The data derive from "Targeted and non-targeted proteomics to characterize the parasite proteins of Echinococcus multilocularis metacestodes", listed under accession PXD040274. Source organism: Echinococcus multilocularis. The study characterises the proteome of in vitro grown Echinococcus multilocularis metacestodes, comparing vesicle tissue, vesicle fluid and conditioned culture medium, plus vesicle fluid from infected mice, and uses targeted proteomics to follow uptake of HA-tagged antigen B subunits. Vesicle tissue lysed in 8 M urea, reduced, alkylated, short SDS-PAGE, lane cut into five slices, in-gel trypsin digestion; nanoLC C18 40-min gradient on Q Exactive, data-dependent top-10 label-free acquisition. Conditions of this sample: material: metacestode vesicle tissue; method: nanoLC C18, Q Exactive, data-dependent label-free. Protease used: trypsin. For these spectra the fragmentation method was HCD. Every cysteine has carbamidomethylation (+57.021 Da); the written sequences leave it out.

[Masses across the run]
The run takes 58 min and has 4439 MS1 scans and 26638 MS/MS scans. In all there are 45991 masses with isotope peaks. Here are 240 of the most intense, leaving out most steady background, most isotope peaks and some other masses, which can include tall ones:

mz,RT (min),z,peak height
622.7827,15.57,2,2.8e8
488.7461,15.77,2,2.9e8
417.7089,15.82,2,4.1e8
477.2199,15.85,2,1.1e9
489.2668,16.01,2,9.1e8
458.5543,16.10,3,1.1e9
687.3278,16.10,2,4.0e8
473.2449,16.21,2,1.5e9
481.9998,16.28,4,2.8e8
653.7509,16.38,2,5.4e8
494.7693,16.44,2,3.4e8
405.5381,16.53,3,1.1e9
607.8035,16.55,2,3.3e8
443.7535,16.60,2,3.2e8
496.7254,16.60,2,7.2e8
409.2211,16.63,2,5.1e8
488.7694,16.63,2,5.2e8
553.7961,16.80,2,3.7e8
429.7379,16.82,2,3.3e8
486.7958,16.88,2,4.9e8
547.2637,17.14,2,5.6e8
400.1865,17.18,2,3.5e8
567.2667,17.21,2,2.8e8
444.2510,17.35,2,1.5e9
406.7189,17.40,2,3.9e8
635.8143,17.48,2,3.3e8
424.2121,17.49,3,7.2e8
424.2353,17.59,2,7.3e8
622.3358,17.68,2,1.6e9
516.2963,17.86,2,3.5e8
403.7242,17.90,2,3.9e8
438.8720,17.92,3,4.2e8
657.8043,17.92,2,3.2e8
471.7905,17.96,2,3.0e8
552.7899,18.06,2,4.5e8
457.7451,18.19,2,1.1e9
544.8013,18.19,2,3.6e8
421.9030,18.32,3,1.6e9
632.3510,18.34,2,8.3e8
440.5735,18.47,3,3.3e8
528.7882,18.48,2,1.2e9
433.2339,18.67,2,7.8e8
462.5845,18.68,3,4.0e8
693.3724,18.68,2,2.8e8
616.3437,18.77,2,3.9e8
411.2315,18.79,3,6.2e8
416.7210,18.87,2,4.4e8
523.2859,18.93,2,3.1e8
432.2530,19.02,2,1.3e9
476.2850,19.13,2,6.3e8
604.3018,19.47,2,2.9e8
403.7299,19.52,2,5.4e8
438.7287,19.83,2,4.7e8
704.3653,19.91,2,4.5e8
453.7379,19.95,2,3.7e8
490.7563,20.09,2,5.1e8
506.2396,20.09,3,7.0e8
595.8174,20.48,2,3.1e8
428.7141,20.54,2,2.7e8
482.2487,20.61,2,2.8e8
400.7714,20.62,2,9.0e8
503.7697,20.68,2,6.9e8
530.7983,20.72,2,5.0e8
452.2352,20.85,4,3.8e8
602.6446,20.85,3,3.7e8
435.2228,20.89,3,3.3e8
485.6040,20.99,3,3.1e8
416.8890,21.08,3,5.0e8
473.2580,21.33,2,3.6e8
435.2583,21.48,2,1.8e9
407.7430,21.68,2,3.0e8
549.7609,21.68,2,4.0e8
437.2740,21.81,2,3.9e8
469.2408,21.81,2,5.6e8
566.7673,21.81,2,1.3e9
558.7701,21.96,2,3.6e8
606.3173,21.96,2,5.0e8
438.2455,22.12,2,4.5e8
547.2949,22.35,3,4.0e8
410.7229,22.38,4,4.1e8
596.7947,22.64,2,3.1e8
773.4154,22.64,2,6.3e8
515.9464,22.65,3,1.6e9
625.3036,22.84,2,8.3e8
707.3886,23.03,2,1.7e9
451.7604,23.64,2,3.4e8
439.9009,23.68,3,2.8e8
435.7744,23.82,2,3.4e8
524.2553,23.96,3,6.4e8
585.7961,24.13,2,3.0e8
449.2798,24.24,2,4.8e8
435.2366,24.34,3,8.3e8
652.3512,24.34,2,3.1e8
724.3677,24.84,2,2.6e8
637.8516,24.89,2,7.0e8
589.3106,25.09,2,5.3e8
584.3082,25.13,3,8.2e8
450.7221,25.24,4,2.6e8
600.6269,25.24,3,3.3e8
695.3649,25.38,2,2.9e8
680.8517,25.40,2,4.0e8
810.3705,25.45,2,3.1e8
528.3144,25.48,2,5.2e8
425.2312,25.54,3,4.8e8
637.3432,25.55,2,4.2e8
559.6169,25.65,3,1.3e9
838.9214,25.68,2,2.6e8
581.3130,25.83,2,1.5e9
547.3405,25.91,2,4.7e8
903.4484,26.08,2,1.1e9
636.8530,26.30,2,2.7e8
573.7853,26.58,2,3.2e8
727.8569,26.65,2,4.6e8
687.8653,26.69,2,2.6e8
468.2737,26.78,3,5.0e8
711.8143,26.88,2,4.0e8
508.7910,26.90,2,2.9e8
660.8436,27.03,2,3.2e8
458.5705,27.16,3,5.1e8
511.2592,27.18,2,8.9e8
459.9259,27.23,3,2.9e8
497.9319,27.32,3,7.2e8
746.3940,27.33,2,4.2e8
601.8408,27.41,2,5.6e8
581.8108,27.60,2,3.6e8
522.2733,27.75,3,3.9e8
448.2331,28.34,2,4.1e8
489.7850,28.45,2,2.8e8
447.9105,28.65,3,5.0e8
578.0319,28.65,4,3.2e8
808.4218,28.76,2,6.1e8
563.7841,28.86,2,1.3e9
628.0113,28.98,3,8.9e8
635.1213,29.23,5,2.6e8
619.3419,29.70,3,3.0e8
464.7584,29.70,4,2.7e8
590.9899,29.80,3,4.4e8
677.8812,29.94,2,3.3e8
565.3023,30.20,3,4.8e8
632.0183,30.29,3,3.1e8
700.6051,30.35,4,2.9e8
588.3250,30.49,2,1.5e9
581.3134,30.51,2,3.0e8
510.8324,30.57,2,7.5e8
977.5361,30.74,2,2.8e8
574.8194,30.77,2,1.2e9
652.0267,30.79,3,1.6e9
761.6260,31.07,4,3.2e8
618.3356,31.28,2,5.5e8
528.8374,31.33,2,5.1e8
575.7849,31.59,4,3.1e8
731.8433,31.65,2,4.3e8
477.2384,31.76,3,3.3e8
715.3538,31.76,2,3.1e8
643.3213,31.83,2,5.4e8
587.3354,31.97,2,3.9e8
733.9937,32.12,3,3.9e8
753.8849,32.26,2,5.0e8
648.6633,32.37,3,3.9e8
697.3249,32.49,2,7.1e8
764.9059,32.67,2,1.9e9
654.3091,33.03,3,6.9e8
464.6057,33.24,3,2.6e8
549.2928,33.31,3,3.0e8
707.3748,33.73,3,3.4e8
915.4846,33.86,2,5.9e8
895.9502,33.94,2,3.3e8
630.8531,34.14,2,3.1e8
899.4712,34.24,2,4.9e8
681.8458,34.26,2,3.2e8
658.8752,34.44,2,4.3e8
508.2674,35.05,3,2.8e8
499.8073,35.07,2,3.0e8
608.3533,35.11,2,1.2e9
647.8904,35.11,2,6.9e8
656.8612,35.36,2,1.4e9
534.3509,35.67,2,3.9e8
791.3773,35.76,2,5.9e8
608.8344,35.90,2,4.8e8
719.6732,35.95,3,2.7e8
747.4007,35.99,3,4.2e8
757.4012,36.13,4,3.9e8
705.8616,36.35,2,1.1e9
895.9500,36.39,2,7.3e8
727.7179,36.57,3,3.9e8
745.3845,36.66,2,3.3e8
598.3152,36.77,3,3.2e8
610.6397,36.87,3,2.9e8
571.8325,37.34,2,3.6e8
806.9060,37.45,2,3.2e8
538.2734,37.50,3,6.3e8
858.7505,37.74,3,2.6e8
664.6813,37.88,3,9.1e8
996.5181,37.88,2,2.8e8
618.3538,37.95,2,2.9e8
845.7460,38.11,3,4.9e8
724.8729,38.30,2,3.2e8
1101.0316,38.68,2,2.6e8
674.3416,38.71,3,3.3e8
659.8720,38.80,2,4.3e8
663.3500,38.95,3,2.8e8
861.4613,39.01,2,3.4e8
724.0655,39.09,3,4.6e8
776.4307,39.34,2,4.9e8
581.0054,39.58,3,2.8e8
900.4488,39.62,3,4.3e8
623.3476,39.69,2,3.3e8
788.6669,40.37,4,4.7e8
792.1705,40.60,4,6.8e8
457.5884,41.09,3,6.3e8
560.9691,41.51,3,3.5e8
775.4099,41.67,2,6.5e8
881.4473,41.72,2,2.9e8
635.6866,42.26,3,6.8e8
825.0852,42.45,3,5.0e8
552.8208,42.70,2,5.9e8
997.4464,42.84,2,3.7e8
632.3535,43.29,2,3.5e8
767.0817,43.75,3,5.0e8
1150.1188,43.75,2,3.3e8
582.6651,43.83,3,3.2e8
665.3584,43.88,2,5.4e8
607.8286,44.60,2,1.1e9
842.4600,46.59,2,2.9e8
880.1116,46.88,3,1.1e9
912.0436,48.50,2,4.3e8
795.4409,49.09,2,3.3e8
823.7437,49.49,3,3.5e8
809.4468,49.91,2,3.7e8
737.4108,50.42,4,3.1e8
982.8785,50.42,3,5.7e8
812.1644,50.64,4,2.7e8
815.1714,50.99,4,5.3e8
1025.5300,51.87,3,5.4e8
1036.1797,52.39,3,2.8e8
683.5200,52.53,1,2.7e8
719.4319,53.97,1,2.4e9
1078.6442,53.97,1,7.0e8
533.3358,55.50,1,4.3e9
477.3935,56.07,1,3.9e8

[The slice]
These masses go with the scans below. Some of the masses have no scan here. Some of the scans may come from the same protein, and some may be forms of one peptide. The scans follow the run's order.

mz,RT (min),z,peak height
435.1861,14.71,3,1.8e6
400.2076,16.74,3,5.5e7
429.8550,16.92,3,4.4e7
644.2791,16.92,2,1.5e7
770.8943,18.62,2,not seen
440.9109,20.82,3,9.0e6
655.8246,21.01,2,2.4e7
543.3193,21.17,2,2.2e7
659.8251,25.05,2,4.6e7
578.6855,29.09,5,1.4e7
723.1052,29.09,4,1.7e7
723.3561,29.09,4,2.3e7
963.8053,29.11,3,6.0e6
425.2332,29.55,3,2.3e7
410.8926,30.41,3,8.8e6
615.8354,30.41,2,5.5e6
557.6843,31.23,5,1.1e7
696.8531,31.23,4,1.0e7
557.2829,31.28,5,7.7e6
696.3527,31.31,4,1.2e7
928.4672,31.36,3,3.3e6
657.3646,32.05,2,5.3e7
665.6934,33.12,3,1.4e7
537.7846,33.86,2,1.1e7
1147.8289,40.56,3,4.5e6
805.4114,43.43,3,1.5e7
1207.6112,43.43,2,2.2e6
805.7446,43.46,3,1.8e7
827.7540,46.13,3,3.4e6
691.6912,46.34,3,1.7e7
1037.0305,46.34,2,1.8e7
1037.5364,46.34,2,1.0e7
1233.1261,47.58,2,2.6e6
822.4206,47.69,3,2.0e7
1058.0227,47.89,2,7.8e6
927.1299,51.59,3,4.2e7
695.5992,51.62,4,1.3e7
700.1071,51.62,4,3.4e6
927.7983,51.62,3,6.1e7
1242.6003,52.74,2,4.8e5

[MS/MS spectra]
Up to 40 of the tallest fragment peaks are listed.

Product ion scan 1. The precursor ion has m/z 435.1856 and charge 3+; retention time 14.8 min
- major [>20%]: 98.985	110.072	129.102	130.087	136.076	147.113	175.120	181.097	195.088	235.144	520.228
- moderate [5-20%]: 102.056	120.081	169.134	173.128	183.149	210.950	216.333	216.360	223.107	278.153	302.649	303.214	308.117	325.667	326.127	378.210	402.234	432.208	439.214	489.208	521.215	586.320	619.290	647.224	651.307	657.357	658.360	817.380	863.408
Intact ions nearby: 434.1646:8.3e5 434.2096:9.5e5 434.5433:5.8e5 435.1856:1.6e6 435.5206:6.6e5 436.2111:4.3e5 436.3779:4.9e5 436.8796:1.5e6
Peak assignments:
y1+ +K	147.113
y8++	521.215
y1-H2O+	129.102
y1-NH3+	130.087
y7-CH4SO+	817.380
y8-CH4SO++	489.208
a2+	235.144
imm(E)	102.056
imm(H)	110.072
imm(Y)	136.076
Peptide call: VYCGHEYTM[Oxidation]K
Chance of being right: 60%

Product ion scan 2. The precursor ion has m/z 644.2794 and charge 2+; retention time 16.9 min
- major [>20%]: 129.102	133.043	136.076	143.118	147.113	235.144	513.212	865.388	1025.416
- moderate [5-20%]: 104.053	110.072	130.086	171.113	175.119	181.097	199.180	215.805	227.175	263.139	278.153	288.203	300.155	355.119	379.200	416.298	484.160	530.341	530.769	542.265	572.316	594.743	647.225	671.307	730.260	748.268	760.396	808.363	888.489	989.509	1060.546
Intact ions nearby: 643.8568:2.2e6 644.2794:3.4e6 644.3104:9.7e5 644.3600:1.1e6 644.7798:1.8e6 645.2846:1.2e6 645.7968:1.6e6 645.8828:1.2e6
Peak assignments:
y1+ +K	147.113
y2+ +M	278.153
y3+ +T	379.200
y4+ +Y	542.265
y5+ +E	671.307
y6+ +H	808.363
y7+ +G	865.388
y8+ +C	1025.416
y8++	513.212
y9++ +Y	594.743
b2+ +VY	263.139
y1-H2O+	129.102
y1-NH3+	130.086
a2+	235.144
internal CGH	355.119
internal CGHE	484.160
imm(M)	104.053
imm(H)	110.072
imm(C(cam))	133.043
imm(Y)	136.076
Peptide call: VYCGHEYTMK
Chance of being right: 99%

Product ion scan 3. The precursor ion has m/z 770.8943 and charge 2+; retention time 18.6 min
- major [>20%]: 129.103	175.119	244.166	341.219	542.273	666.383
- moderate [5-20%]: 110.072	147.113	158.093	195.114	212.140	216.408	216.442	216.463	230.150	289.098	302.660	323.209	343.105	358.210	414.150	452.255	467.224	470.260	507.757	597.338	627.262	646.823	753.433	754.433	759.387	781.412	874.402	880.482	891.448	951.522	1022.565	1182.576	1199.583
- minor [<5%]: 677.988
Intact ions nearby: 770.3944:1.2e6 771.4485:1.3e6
Peak assignments:
y1+ +K	147.113
y2+ +P	244.166
y3+ +P	341.219
y4+ +E	470.260
y6+ +PV	666.383
y7+ +D	781.412
y8+ +V	880.482
y9+ +A	951.522
y10+ +A	1022.565
y11+ +C	1182.576
b2+ +TK	230.150
b3+ +Q	358.210
b7+	759.387
b8+ +D	874.402
b11+ +PVE	1199.583
y1-H2O+	129.103
y3-H2O+	323.209
y4-H2O+	452.255
y12-H2O++	646.823
b2-H2O+	212.140
internal PP	195.114
internal QC	289.098
Peptide call: TKQCAAVDPVEPPK isolated at M+1
Chance of being right: 99%

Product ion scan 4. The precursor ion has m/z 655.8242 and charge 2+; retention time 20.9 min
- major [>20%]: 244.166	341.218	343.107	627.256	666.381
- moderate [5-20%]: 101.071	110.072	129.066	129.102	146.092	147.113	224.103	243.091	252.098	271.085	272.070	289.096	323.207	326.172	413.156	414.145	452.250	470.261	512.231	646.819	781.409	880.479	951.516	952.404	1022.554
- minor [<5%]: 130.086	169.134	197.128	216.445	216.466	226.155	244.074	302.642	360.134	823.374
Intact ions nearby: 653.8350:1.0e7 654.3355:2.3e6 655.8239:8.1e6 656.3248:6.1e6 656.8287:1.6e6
Peak assignments:
y1+ +K	147.113
y2+ +P	244.166
y3+ +P	341.218
y4+ +E	470.261
y6+ +PV	666.381
y7+ +D	781.409
y8+ +V	880.479
y9+ +A	951.516
y10+ +A	1022.554
b2+ +QC	289.096
b3+ +A	360.134
y1-H2O+	129.102
y1-NH3+	130.086
y2-H2O+	226.155
y3-H2O+	323.207
y4-H2O+	452.250
b2-H2O+	271.085
b2-NH3+	272.070
b3-NH3+	343.107
b4-H2O+	413.156
b4-NH3+	414.145
b5-H2O+	512.231
b6-H2O+	627.256
b8-H2O+	823.374
a1+	101.071
precursor-H2O++	646.819
internal PV-CO	169.134
internal PV	197.128
internal PVE	326.172
Peptide call: QCAAVDPVEPPK
Chance of being right: 99%

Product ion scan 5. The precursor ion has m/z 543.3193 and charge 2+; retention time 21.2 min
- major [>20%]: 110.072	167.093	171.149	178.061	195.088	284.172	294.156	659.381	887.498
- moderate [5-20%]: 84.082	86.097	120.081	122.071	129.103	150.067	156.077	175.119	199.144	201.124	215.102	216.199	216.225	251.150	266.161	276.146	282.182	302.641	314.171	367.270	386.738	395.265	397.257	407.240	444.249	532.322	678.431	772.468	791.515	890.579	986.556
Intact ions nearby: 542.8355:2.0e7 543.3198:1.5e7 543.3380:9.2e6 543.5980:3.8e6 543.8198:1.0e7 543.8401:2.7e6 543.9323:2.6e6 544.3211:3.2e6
Peak assignments:
y1+ +R	175.119
y5+	659.381
y6+ +L	772.468
y6++	386.738
y7+ +D	887.498
y7++	444.249
y8+ +V	986.556
b2+ +VV	199.144
b3+ +D	314.171
a2+	171.149
imm(K-NH3)	84.082
imm(L/I)	86.097
Peptide call: VVDLDLQKR
Chance of being right: 99%
Further peaks fit a co-eluting peptide: GHVLPALIHK (2+), giving b2+ 195.088, y2+ 284.172, b3+ 294.156, y3+ 397.257, b4+ 407.240, y6+ 678.431, y7+ 791.515, y8+ 890.579

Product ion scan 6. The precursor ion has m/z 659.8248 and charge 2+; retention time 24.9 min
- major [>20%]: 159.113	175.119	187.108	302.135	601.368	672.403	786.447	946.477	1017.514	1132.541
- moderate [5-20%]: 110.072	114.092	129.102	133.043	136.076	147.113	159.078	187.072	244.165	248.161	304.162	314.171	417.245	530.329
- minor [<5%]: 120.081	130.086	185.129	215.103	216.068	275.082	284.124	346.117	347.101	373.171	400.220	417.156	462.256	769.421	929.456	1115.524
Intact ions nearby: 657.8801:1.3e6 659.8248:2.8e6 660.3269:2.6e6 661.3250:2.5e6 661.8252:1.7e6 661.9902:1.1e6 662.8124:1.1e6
Peak assignments:
y1+ +R	175.119
y2+ +E	304.162
y3+ +L	417.245
y4+ +L	530.329
y5+ +A	601.368
y6+ +A	672.403
y7+ +N	786.447
y8+ +C	946.477
y9+ +A	1017.514
y10+ +D	1132.541
b2+ +SV	187.108
b3+ +D	302.135
b4+ +A	373.171
y3-NH3+	400.220
y7-NH3+	769.421
y8-NH3+	929.456
y10-NH3+	1115.524
b3-H2O+	284.124
a2+	159.113
internal DA-CO	159.078
internal AL	185.129
internal DA	187.072
internal VD	215.103
internal CN	275.082
internal ACN	346.117
internal DAC	347.101
internal ACNA	417.156
imm(C(cam))	133.043
Peptide call: SVDACNAALLER
Chance of being right: 99%

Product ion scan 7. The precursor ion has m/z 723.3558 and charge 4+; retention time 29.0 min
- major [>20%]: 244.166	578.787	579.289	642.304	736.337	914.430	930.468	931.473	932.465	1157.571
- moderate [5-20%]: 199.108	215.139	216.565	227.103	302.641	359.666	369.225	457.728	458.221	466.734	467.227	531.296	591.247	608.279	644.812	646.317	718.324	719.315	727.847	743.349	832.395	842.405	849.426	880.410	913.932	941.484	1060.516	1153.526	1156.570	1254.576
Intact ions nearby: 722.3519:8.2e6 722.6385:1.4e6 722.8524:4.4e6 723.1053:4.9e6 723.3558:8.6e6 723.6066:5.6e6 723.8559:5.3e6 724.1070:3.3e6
Peak assignments:
y5+	642.304
y6+ +T	743.349
y7+ +H	880.410
y9+ +CL	1153.526
y10+ +T	1254.576
y12++ +TV	727.847
y16++	913.932
b6+	608.279
b7+ +Q	736.337
b8+ +I	849.426
b6-NH3+	591.247
b7-H2O+	718.324
b7-NH3+	719.315
b7-H2O++	359.666
b8-NH3+	832.395
b9-H2O+	932.465
b9-H2O++	466.734
b9-NH3++	467.227
y16++ isotope	914.430
Peptide call: QVAHGDQITLGSDITVTCLHTPCHTK isolated at M+1
Chance of being right: 90%

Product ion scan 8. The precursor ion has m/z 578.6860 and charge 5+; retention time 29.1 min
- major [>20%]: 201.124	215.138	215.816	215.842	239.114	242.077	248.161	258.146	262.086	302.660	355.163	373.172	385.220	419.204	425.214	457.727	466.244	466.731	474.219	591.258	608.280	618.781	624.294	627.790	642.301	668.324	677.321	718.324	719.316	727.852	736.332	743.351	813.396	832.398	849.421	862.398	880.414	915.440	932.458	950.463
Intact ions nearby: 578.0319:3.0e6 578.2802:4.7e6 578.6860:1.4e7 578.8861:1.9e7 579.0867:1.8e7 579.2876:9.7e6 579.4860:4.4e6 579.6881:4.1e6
Peak assignments:
y2+ +TK	248.161
y3+ +H	385.220
y5+ +PC	642.301
y6+ +T	743.351
y7+ +H	880.414
y10++ +TCL	627.790
y11++ +V	677.321
y12++ +T	727.852
b6+	608.280
b7+ +Q	736.332
b8+ +I	849.421
b8++	425.214
b9+ +T	950.463
y5-H2O+	624.294
y7-H2O+	862.398
y10-H2O++	618.781
y11-H2O++	668.324
b4-NH3+	419.204
b6-NH3+	591.258
b7-H2O+	718.324
b7-NH3+	719.316
b8-NH3+	832.398
b9-H2O+	932.458
b9-H2O++	466.731
internal TV	201.124
internal IT	215.138
internal HT	239.114
internal LGS	258.146
internal TC	262.086
internal LGSD	373.172
Peptide call: QVAHGDQITLGSDITVTCLHTPCHTK
Chance of being right: 90%

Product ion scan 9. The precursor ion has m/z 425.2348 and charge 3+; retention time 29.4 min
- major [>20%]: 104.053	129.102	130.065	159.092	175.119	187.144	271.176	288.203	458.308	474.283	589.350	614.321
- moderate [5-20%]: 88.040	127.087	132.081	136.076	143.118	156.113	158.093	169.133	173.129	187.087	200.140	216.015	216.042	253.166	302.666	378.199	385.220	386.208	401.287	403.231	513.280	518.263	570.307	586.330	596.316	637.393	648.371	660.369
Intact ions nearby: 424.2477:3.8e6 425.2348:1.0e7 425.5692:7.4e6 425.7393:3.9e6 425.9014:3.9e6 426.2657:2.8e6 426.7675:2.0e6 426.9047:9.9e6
Peak assignments:
y1+ +R	175.119
y2+ +I	288.203
y3+ +I	401.287
y4+ +G	458.308
y5+ +M	589.350
b2+ +AK	200.140
b4+ +DA	386.208
b6+ +ID	614.321
y1-NH3+	158.093
y2-NH3+	271.176
imm(D)	88.040
imm(M)	104.053
Peptide call: AKDAIDAMGIIR
Chance of being right: 98%

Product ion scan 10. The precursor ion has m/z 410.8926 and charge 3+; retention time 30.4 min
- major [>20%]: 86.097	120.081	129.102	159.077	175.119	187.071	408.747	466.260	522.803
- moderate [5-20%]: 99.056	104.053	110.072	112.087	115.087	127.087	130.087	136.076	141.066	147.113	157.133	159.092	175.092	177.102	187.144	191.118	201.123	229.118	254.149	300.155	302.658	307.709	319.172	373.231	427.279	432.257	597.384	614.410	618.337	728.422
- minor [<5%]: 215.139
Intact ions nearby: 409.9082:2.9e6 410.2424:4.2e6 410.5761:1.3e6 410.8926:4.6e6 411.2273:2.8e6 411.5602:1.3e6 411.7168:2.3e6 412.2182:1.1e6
Peak assignments:
y1+ +R	175.119
y5+	614.410
y5++	307.709
y6++ +M	373.231
y7++ +A	408.747
y8++ +D	466.260
y9++ +I	522.803
b2+ +DA	187.071
b3+ +I	300.155
y3-NH3+	427.279
y5-NH3+	597.384
y6-NH3+	728.422
a2+	159.077
internal ID-CO	201.123
internal ID	229.118
imm(L/I)	86.097
imm(M)	104.053
imm(R-NH3)	112.087
Peptide call: DAIDAMGIIRR
Chance of being right: 99%

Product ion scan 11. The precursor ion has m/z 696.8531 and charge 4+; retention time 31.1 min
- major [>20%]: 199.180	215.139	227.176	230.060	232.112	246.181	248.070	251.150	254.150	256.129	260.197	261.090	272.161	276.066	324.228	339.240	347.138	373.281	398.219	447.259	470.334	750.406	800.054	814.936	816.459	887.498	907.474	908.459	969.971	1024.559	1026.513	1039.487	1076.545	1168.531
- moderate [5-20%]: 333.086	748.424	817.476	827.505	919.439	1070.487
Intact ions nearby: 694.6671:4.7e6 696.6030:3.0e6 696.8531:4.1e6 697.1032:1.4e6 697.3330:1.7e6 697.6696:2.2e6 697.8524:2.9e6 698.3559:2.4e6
Peak assignments:
y2+ +LK	260.197
y3+ +L	373.281
y8+	816.459
y9+ +A	887.498
y10+ +H	1024.559
y16++	919.439
y17++ +T	969.971
y18++ +L	1026.513
y21+++ +SCV	800.054
b3+ +GLT	272.161
b3-H2O+	254.150
internal SCV	347.138
Peptide call: GLTLSCVLTTHHHWDHAGGNSQLLK isolated at M+2
Chance of being right: 90%

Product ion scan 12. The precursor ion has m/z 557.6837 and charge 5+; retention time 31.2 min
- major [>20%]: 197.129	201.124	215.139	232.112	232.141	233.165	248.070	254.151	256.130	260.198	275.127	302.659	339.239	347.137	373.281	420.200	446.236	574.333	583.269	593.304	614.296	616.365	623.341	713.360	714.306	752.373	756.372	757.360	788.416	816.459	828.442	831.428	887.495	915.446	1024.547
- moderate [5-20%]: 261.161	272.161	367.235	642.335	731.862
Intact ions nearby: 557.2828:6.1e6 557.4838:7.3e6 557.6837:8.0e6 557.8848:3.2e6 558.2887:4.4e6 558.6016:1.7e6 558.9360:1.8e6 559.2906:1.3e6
Peak assignments:
y2+ +LK	260.198
y3+ +L	373.281
y8+	816.459
y9+ +A	887.495
y10+ +H	1024.547
y13++ +HWD	731.862
b3+ +GLT	272.161
b3-H2O+	254.151
b4-H2O+	367.235
b6-H2O+	614.296
b7-H2O+	713.360
internal SCV	347.137
Peptide call: GLTLSCVLTTHHHWDHAGGNSQLLK isolated at M+2
Chance of being right: 90%

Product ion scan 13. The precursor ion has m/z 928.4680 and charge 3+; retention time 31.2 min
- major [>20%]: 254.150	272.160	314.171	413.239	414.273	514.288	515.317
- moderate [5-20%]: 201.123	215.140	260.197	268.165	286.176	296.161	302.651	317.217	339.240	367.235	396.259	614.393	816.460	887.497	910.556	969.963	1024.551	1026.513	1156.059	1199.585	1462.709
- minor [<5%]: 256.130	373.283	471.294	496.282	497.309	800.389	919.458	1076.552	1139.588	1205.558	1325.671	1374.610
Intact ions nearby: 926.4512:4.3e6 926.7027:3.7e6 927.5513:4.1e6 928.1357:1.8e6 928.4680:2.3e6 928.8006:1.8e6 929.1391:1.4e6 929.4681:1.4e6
Peak assignments:
y2+ +LK	260.197
y3+ +L	373.283
y8+	816.460
y9+ +A	887.497
y10+ +H	1024.551
y11+ +D	1139.588
y12+ +W	1325.671
y13+ +H	1462.709
y14++ +H	800.389
y16++ +TH	919.458
y17++ +T	969.963
y18++ +L	1026.513
y20++ +CV	1156.059
y21++ +S	1199.585
b3+ +GLT	272.160
b22++	1205.558
y5-NH3++	286.176
b3-H2O+	254.150
b4-H2O+	367.235
Peptide call: GLTLSCVLTTHHHWDHAGGNSQLLK isolated at M+1
Chance of being right: 99%

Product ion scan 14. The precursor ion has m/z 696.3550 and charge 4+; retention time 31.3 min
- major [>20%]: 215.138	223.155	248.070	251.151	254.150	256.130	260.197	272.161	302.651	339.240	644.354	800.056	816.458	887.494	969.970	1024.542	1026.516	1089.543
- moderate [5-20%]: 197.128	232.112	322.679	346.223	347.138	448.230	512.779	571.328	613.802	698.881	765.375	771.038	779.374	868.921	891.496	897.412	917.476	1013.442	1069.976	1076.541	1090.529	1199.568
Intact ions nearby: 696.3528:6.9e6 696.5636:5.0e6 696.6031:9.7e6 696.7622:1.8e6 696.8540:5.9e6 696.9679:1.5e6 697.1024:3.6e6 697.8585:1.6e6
Peak assignments:
y2+ +LK	260.197
y8+	816.458
y9+ +A	887.494
y10+ +H	1024.542
y10++	512.779
y15++	868.921
y17++ +TT	969.970
y18++ +L	1026.516
y20+++ +CV	771.038
y21++ +S	1199.568
y21+++	800.056
b3+ +GLT	272.161
b3-H2O+	254.150
internal SCV	347.138
Peptide call: GLTLSCVLTTHHHWDHAGGNSQLLK
Chance of being right: 90%

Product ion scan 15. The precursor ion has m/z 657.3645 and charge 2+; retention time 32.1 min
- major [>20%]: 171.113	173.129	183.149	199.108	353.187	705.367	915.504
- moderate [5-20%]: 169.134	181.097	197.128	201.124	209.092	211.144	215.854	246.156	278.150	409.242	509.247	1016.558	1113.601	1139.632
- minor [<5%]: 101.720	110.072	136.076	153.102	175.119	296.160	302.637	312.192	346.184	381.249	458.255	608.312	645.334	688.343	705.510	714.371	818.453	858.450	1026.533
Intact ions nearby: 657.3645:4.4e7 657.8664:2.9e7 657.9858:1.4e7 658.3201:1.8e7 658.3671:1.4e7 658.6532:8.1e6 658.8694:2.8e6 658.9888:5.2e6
Peak assignments:
y1+ +R	175.119
y4+ +GGG	346.184
y5+ +Y	509.247
y6+ +V	608.312
y7+ +P	705.367
y7++	353.187
y8+ +I	818.453
y9+ +P	915.504
y9++	458.255
y10+ +T	1016.558
y11+ +P	1113.601
b2+ +SL	201.124
y7-NH3+	688.343
a2+	173.129
internal PV-CO	169.134
internal PT-CO	171.113
internal PT-H2O	181.097
internal LP-CO	183.149
internal PV	197.128
internal PT	199.108
internal LP	211.144
internal PTP-H2O	278.150
internal PTP	296.160
internal LPT	312.192
internal LPTP	409.242
imm(Y)	136.076
Peptide call: SLPTPIPVYGGGR
Chance of being right: 99%

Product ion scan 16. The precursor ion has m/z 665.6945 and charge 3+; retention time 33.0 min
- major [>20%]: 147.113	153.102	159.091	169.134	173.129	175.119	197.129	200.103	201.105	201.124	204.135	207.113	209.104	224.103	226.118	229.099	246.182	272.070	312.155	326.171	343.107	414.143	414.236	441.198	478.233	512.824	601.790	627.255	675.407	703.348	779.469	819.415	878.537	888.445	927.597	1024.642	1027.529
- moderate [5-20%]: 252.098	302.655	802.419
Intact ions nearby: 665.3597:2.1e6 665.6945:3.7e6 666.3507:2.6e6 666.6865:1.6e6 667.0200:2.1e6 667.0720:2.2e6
Peak assignments:
y1+ +K	147.113
y2+ +V	246.182
y9+	1024.642
y9++	512.824
y12++ +PVE	675.407
b2-NH3+	272.070
b3-NH3+	343.107
b4-NH3+	414.143
b6-H2O+	627.255
internal PV-CO	169.134
internal PV	197.129
internal VDP	312.155
internal PVE	326.171
internal DPVE	441.198
Peptide call: QCAAVDPVEPPKILTEVK isolated at M+1
Chance of being right: 90%

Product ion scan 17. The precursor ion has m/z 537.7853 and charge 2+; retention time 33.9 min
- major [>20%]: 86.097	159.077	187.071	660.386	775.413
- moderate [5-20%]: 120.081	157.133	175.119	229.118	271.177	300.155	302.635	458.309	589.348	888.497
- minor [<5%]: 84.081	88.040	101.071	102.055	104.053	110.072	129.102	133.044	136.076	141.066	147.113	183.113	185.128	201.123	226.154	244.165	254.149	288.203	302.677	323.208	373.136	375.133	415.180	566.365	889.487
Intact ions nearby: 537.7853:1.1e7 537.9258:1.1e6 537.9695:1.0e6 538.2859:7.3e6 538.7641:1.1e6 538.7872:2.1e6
Compared with scan 10, the neutral mass is about 156.10 Da lighter. The peaks in common include scan 10's b2+, b3+ and y1+. Shifted by that mass: scan 10's y5+ to 458.309 (y4+ here).
Peak assignments:
y1+ +R	175.119
y2+ +I	288.203
y4+ +GI	458.309
y5+ +M	589.348
y6+ +A	660.386
y7+ +D	775.413
y8+ +I	888.497
b2+ +DA	187.071
b3+ +I	300.155
b4+ +D	415.180
y2-NH3+	271.177
a1+	88.040
a2+	159.077
internal AI-CO	157.133
internal AI	185.128
internal ID-CO	201.123
internal ID	229.118
internal DAMG	375.133
imm(L/I)	86.097
imm(M)	104.053
Peptide call: DAIDAMGIIR
Chance of being right: 99%

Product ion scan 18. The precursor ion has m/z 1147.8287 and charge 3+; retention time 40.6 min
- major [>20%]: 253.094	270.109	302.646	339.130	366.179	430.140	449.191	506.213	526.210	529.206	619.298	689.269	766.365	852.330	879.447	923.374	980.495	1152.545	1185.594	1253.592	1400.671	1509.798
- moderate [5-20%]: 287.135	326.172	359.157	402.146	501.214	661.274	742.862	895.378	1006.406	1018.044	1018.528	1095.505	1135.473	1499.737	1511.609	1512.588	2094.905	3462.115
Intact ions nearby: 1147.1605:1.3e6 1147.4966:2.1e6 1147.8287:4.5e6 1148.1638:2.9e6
Peak assignments:
y4+	449.191
y5+ +G	506.213
y6+ +L	619.298
y7+ +F	766.365
y8+ +L	879.447
y9+ +T	980.495
y11+ +GD	1152.545
y12+ +T	1253.592
y13+ +F	1400.671
y14+ +V	1499.737
b2+ +DH	253.094
b3+ +I	366.179
b4+ +C	526.210
b5+ +Y	689.269
b6+ +Y	852.330
b7+ +A	923.374
b12+	1511.609
b8-H2O+	1006.406
a5+	661.274
a7+	895.378
internal PDG	270.109
internal TEQ	359.157
internal PDGC	430.140
internal PDGCV	529.206
Peptide call: DHICYYATETEQPDGCVFTGDTLFLGGCGR isolated at M+2
Chance of being right: 98%

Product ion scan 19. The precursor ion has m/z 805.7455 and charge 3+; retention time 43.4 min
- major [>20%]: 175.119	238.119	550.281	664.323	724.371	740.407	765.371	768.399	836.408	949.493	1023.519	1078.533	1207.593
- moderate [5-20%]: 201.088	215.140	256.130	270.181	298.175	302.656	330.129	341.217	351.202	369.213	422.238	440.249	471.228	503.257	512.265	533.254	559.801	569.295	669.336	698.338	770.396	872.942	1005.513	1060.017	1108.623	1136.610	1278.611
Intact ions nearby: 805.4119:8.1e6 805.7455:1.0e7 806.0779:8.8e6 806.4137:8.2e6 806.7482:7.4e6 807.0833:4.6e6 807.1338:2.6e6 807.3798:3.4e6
Peak assignments:
y1+ +R	175.119
y4+ +PFM	550.281
y5+ +N	664.323
y6+ +T	765.371
y7+ +A	836.408
y8+ +L	949.493
y9+ +E	1078.533
y11+ +AE	1278.611
b4+	471.228
b6+ +PT	669.336
b7+ +V	768.399
b10+ +PGT	1023.519
b10++	512.265
b11+ +I	1136.610
y4-NH3+	533.254
b10-H2O+	1005.513
b10-H2O++	503.257
b11-H2O++	559.801
b14-H2O++	724.371
a7+	740.407
internal AE	201.088
internal TI	215.140
internal PGT-H2O	238.119
internal PGT	256.130
internal PTV	298.175
internal AEE	330.129
internal PGTI	369.213
internal PGTIA	440.249
internal PGTIAE	569.295
Peptide call: ADRQPTVPGTIAEELATNPFMR isolated at M+1
Chance of being right: 99%

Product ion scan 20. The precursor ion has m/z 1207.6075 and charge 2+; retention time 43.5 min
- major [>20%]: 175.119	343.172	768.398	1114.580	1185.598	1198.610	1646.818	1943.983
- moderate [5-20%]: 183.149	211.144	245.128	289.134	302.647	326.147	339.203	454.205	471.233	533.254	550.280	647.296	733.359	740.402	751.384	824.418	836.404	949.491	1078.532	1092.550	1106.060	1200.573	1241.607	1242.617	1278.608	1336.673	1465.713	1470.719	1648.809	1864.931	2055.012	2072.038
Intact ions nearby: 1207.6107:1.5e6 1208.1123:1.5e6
Peak assignments:
y1+ +R	175.119
y4+ +PFM	550.280
y7+ +ATN	836.404
y8+ +L	949.491
y9+ +E	1078.532
y11+ +AE	1278.608
y15+	1646.818
y18+ +PTV	1943.983
y19+ +Q	2072.038
y20++ +R	1114.580
b3+ +ADR	343.172
b4+ +Q	471.233
b7+ +PTV	768.398
b13+	1336.673
b14+ +E	1465.713
b14++	733.359
b18+	1864.931
y2-NH3+	289.134
y4-NH3+	533.254
y5-NH3+	647.296
y19-NH3+	2055.012
y20-NH3++	1106.060
b3-NH3+	326.147
b4-NH3+	454.205
a7+	740.402
precursor-H2O++	1198.610
internal PF	245.128
Peptide call: ADRQPTVPGTIAEELATNPFMR
Chance of being right: 90%

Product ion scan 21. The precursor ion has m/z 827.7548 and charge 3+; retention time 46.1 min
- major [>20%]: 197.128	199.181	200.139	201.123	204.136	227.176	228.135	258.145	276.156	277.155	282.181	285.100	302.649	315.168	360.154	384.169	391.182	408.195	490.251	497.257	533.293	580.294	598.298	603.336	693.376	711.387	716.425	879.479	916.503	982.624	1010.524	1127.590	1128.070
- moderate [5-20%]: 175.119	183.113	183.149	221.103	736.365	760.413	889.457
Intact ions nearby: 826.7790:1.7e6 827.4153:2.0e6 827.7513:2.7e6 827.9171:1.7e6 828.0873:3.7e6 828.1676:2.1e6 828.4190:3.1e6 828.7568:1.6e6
Peak assignments:
y2+ +EK	276.156
y3+ +D	391.182
y4+ +V	490.251
y5+ +L	603.336
y6+ +L	716.425
y8+ +MY	1010.524
b2+ +M[Oxidation]H	285.100
b3+ +V	384.169
b4+ +L	497.257
b5+ +T	598.298
b6+ +I	711.387
b8+ +PA	879.479
b13++	736.365
y2-H2O+	258.145
b2-CH4SO+	221.103
b5-H2O+	580.294
b6-H2O+	693.376
internal LS-H2O	183.113
internal LL-CO	199.181
internal LS	201.123
internal LL	227.176
internal YL	277.155
internal IPA	282.181
internal MYL	408.195
Peptide call: M[Oxidation]HVLTIPALSDNYMYLLVDEK
Chance of being right: 99%

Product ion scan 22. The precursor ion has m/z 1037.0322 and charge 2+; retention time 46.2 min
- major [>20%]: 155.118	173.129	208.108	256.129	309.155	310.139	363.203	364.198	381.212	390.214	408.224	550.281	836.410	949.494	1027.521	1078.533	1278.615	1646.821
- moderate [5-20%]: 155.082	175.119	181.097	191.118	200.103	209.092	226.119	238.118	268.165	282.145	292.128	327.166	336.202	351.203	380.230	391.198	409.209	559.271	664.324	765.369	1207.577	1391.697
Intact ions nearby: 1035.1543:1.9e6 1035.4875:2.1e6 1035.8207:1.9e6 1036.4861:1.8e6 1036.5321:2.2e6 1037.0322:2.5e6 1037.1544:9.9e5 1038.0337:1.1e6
Peak assignments:
y1+ +R	175.119
y4+ +PFM	550.281
y5+ +N	664.324
y6+ +T	765.369
y7+ +A	836.410
y8+ +L	949.494
y9+ +E	1078.533
y10+ +E	1207.577
y11+ +A	1278.615
y12+ +I	1391.697
y15+ +PGT	1646.821
b2+ +QP	226.119
b3+ +T	327.166
b2-H2O+	208.108
b2-NH3+	209.092
b3-H2O+	309.155
b3-NH3+	310.139
b4-H2O+	408.224
b4-NH3+	409.209
precursor-H2O++	1027.521
internal PG	155.082
internal PGT-H2O	238.118
internal PGT	256.129
Peptide call: QPTVPGTIAEELATNPFMR isolated at M+1
Chance of being right: 99%

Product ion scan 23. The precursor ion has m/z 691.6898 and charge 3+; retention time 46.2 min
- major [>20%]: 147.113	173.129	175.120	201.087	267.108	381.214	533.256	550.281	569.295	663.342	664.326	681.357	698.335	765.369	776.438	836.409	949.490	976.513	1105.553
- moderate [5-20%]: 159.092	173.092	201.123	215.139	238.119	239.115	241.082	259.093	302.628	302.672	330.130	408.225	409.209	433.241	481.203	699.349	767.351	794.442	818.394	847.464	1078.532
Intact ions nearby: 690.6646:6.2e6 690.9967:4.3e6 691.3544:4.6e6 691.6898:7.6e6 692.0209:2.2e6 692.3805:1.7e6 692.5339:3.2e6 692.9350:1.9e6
Peak assignments:
y1+ +R	175.120
y4+ +PFM	550.281
y5+ +N	664.326
y6+ +T	765.369
y7+ +A	836.409
y8+ +L	949.490
y9+ +E	1078.532
b7+	681.357
b8+ +I	794.442
y4-NH3+	533.256
y7-H2O+	818.394
b4-H2O+	408.225
b4-NH3+	409.209
b7-H2O+	663.342
b8-H2O+	776.438
b9-H2O+	847.464
b10-H2O+	976.513
b11-H2O+	1105.553
internal AT	173.092
internal TV-CO	173.129
internal AE	201.087
internal TV	201.123
internal TI	215.139
internal EE-H2O	241.082
internal EE	259.093
internal AEE	330.130
internal PGTIAE	569.295
Peptide call: QPTVPGTIAEELATNPFMR isolated at M+1
Chance of being right: 99%

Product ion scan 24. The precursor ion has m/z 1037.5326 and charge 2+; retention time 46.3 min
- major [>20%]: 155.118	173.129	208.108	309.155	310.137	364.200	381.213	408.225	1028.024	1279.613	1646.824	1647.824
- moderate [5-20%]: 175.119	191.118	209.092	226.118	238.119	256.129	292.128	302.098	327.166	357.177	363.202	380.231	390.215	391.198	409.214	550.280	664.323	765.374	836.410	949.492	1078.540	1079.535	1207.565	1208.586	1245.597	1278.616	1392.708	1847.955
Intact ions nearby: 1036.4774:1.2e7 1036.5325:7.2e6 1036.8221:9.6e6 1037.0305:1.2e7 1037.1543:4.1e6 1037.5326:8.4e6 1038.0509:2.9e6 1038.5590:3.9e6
Peak assignments:
y1+ +R	175.119
y4+ +PFM	550.280
y5+ +N	664.323
y6+ +T	765.374
y7+ +A	836.410
y8+ +L	949.492
y9+ +E	1078.540
y11+ +AE	1278.616
y15+	1646.824
b2+ +QP	226.118
b3+ +T	327.166
b2-H2O+	208.108
b2-NH3+	209.092
b3-H2O+	309.155
b3-NH3+	310.137
b4-H2O+	408.225
precursor-NH3++	1028.024
internal PGT-H2O	238.119
internal PGT	256.129
y9+ isotope	1079.535
y11+ isotope	1279.613
y15+ isotope	1647.824
Peptide call: QPTVPGTIAEELATNPFMR isolated at M+2
Chance of being right: 99%

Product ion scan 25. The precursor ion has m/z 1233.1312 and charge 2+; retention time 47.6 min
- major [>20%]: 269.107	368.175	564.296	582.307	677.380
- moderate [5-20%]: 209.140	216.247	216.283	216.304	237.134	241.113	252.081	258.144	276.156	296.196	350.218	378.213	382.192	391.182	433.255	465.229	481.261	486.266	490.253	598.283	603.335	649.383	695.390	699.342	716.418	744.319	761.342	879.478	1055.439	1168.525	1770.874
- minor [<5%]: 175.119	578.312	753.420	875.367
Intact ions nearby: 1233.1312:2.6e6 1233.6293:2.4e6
Against scan 21, this peptide measures about 15.99 Da lighter. Recurring here: that scan's y2+, y3+, y4+, y5+ and y6+. Shifted by that mass: that scan's b2+ to 269.107, b3+ to 368.175, b4+ to 481.261, b5+ to 582.307, b6+ to 695.390.
Peak assignments:
y2+ +EK	276.156
y3+ +D	391.182
y4+ +V	490.253
y5+ +L	603.335
y6+ +L	716.418
y7+ +Y	879.478
y15+	1770.874
b2+ +MH	269.107
b3+ +V	368.175
b4+ +L	481.261
b5+ +T	582.307
b6+ +I	695.390
y2-H2O+	258.144
b5-H2O+	564.296
b6-H2O+	677.380
a2+	241.113
internal HV-CO	209.140
internal HV	237.134
internal HVL	350.218
internal PALSDN	598.283
Peptide call: MHVLTIPALSDNYMYLLVDEK
Chance of being right: 99%

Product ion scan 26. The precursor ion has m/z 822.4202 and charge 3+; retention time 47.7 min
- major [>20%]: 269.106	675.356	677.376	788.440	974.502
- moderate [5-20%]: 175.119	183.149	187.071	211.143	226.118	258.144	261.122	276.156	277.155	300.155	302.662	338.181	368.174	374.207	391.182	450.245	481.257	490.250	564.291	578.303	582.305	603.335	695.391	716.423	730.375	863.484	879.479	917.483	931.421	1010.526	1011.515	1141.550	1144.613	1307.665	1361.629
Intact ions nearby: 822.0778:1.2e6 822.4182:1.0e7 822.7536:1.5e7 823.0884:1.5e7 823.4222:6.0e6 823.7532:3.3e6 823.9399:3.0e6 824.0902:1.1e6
Same neutral mass as scan 25, in a different charge state and at about the same time. Shared peaks include scan 25's b5+, b6+, y2+, y3+, y4+, y5+, y6+ and y7+.
Peak assignments:
y2+ +EK	276.156
y3+ +D	391.182
y4+ +V	490.250
y5+ +L	603.335
y6+ +L	716.423
y7+ +Y	879.479
y8+ +M	1010.526
b2+ +MH	269.106
b3+ +V	368.174
b4+ +L	481.257
b5+ +T	582.305
b6+ +I	695.391
b8+ +PA	863.484
y2-H2O+	258.144
b5-H2O+	564.291
b6-H2O+	677.376
internal IP-CO	183.149
internal IP	211.143
internal YL	277.155
Peptide call: MHVLTIPALSDNYMYLLVDEK
Chance of being right: 99%

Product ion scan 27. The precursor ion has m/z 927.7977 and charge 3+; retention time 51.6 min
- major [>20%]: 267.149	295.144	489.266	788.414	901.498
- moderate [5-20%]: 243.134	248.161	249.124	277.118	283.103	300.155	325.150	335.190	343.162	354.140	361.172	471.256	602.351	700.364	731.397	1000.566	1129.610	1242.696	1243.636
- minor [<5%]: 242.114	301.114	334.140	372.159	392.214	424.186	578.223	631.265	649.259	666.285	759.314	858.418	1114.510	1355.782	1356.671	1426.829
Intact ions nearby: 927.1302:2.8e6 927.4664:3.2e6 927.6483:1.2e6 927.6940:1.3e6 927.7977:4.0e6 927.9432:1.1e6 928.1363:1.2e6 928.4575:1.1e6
Peak assignments:
y2+ +TK	248.161
y3+ +S	335.190
y4+ +G	392.214
y5+ +P	489.266
y6+ +L	602.351
y7+ +E	731.397
y8+ +G	788.414
y9+ +L	901.498
y10+ +V	1000.566
y11+ +E	1129.610
y12+ +L	1242.696
y13+ +L	1355.782
b2+ +FF	295.144
b3+ +E	424.186
b6+ +GNA	666.285
y5-H2O+	471.256
b5-NH3+	578.223
b6-NH3+	649.259
a2+	267.149
internal PGS	242.114
internal LE	243.134
internal FE-CO	249.124
internal FE	277.118
internal EGN-H2O	283.103
internal LGE	300.155
internal EGN	301.114
internal FEG	334.140
internal PGST	343.162
Peptide call: FFEGNAQQMYHALLEVLGELPGSTK isolated at M+2
Chance of being right: 95%

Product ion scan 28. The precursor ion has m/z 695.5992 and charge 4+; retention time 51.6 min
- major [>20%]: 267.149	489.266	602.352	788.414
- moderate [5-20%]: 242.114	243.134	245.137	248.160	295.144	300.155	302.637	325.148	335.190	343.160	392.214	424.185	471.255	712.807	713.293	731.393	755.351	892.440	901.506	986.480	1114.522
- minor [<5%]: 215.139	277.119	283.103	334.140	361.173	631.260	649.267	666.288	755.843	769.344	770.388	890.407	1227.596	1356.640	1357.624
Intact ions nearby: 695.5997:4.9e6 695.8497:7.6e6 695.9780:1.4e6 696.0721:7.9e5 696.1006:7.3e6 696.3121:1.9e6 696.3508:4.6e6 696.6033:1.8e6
Peak assignments:
y2+ +TK	248.160
y3+ +S	335.190
y4+ +G	392.214
y5+ +P	489.266
y5++	245.137
y6+ +L	602.352
y7+ +E	731.393
y8+ +G	788.414
y9+ +L	901.506
b2+ +FF	295.144
b3+ +E	424.185
b6+ +GNA	666.288
b12++	712.807
b13++ +L	769.344
b15++ +LE	890.407
y5-H2O+	471.255
b6-NH3+	649.267
a2+	267.149
internal LE-CO	215.139
internal PGS	242.114
internal LE	243.134
internal FE	277.119
internal LGE	300.155
internal FEG	334.140
internal PGST	343.160
Peptide call: FFEGNAQQMYHALLEVLGELPGSTK
Chance of being right: 99%

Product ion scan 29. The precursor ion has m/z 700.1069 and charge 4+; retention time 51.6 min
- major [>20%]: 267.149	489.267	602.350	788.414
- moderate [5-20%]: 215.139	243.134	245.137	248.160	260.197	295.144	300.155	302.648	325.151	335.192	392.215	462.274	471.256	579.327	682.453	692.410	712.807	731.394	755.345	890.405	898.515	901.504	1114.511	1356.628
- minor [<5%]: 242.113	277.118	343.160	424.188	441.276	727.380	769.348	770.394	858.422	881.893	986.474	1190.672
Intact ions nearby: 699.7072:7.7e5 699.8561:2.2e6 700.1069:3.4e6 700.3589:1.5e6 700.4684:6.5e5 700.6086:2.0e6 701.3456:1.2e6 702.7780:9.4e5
Peak assignments:
y2+ +TK	248.160
y3+ +S	335.192
y4+ +G	392.215
y5+ +P	489.267
y5++	245.137
y6+ +L	602.350
y7+ +E	731.394
y8+ +G	788.414
y9+ +L	901.504
b2+ +FF	295.144
b3+ +E	424.188
y5-H2O+	471.256
a2+	267.149
internal LE-CO	215.139
internal PGS	242.113
internal LE	243.134
internal FE	277.118
internal LGE	300.155
internal PGST	343.160
Peptide call: FFEGNAQQM[Oxidation]YHALLEVLGELPGSTK isolated at M+2
Chance of being right: 80%

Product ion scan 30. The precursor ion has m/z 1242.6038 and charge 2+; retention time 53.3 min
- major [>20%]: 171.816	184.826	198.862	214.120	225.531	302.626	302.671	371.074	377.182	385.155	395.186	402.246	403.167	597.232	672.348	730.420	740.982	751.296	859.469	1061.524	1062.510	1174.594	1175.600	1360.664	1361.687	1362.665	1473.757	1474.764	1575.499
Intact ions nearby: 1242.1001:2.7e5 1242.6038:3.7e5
Peak assignments: none
Peptide call: unassigned

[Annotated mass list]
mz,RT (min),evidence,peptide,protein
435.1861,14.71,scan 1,VYCGHEYTM[Oxidation]K (uncertain),"hydroxyacylglutathione hydrolase (A0A068Y8E0), if the peptide is right"
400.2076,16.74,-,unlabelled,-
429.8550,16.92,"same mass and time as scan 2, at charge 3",VYCGHEYTMK,hydroxyacylglutathione hydrolase (A0A068Y8E0)
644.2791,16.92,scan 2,VYCGHEYTMK,hydroxyacylglutathione hydrolase (A0A068Y8E0)
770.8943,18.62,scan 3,TKQCAAVDPVEPPK isolated at M+1,hydroxyacylglutathione hydrolase (A0A068Y8E0)
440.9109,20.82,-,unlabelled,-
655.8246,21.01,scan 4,QCAAVDPVEPPK,hydroxyacylglutathione hydrolase (A0A068Y8E0)
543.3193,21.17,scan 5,VVDLDLQKR,hydroxyacylglutathione hydrolase (A0A068Y8E0)
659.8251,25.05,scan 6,SVDACNAALLER,hydroxyacylglutathione hydrolase (A0A068Y8E0)
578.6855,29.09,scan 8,QVAHGDQITLGSDITVTCLHTPCHTK,hydroxyacylglutathione hydrolase (A0A068Y8E0)
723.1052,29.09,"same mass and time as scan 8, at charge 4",QVAHGDQITLGSDITVTCLHTPCHTK,hydroxyacylglutathione hydrolase (A0A068Y8E0)
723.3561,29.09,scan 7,QVAHGDQITLGSDITVTCLHTPCHTK isolated at M+1,hydroxyacylglutathione hydrolase (A0A068Y8E0)
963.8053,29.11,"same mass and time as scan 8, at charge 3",QVAHGDQITLGSDITVTCLHTPCHTK,hydroxyacylglutathione hydrolase (A0A068Y8E0)
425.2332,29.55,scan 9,AKDAIDAMGIIR,hydroxyacylglutathione hydrolase (A0A068Y8E0)
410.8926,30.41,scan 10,DAIDAMGIIRR,hydroxyacylglutathione hydrolase (A0A068Y8E0)
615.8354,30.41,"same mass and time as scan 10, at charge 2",DAIDAMGIIRR,hydroxyacylglutathione hydrolase (A0A068Y8E0)
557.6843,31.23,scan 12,GLTLSCVLTTHHHWDHAGGNSQLLK isolated at M+2,hydroxyacylglutathione hydrolase (A0A068Y8E0)
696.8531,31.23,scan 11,GLTLSCVLTTHHHWDHAGGNSQLLK isolated at M+2,hydroxyacylglutathione hydrolase (A0A068Y8E0)
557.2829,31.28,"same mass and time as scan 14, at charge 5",GLTLSCVLTTHHHWDHAGGNSQLLK,hydroxyacylglutathione hydrolase (A0A068Y8E0)
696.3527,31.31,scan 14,GLTLSCVLTTHHHWDHAGGNSQLLK,hydroxyacylglutathione hydrolase (A0A068Y8E0)
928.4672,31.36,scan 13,GLTLSCVLTTHHHWDHAGGNSQLLK isolated at M+1,hydroxyacylglutathione hydrolase (A0A068Y8E0)
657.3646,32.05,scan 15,SLPTPIPVYGGGR,hydroxyacylglutathione hydrolase (A0A068Y8E0)
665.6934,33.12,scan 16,QCAAVDPVEPPKILTEVK isolated at M+1,hydroxyacylglutathione hydrolase (A0A068Y8E0)
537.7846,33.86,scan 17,DAIDAMGIIR,hydroxyacylglutathione hydrolase (A0A068Y8E0)
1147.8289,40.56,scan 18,DHICYYATETEQPDGCVFTGDTLFLGGCGR isolated at M+2,hydroxyacylglutathione hydrolase (A0A068Y8E0)
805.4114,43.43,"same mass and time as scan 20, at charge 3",ADRQPTVPGTIAEELATNPFMR,hydroxyacylglutathione hydrolase (A0A068Y8E0)
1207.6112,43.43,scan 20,ADRQPTVPGTIAEELATNPFMR,hydroxyacylglutathione hydrolase (A0A068Y8E0)
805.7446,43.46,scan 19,ADRQPTVPGTIAEELATNPFMR isolated at M+1,hydroxyacylglutathione hydrolase (A0A068Y8E0)
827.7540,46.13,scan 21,M[Oxidation]HVLTIPALSDNYMYLLVDEK,hydroxyacylglutathione hydrolase (A0A068Y8E0)
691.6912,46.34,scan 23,QPTVPGTIAEELATNPFMR isolated at M+1,hydroxyacylglutathione hydrolase (A0A068Y8E0)
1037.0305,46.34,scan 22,QPTVPGTIAEELATNPFMR isolated at M+1,hydroxyacylglutathione hydrolase (A0A068Y8E0)
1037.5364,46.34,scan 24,QPTVPGTIAEELATNPFMR isolated at M+2,hydroxyacylglutathione hydrolase (A0A068Y8E0)
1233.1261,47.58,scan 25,MHVLTIPALSDNYMYLLVDEK,hydroxyacylglutathione hydrolase (A0A068Y8E0)
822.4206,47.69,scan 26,MHVLTIPALSDNYMYLLVDEK,hydroxyacylglutathione hydrolase (A0A068Y8E0)
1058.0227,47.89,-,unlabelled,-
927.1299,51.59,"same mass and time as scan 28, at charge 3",FFEGNAQQMYHALLEVLGELPGSTK,hydroxyacylglutathione hydrolase (A0A068Y8E0)
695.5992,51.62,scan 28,FFEGNAQQMYHALLEVLGELPGSTK,hydroxyacylglutathione hydrolase (A0A068Y8E0)
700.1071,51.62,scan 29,FFEGNAQQM[Oxidation]YHALLEVLGELPGSTK isolated at M+2 (uncertain),"hydroxyacylglutathione hydrolase (A0A068Y8E0), if the peptide is right"
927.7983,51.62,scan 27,FFEGNAQQMYHALLEVLGELPGSTK isolated at M+2,hydroxyacylglutathione hydrolase (A0A068Y8E0)
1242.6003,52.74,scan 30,unlabelled,-

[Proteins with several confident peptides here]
- Scans 2, 3, 4, 5, 6, 7, 8, 9, 10, 11, 12, 13, 14, 15, 16, 17, 18, 19, 20, 21, 22, 23, 24, 25, 26, 27 and 28: 17 peptides of hydroxyacylglutathione hydrolase (EmuJ_000704000, A0A068Y8E0). These scans cover residues 23-63, 66-103, 111-201, 208-219, 228-258 and 261-273 of its 278 residues. Scans 1 and 29 may belong here too.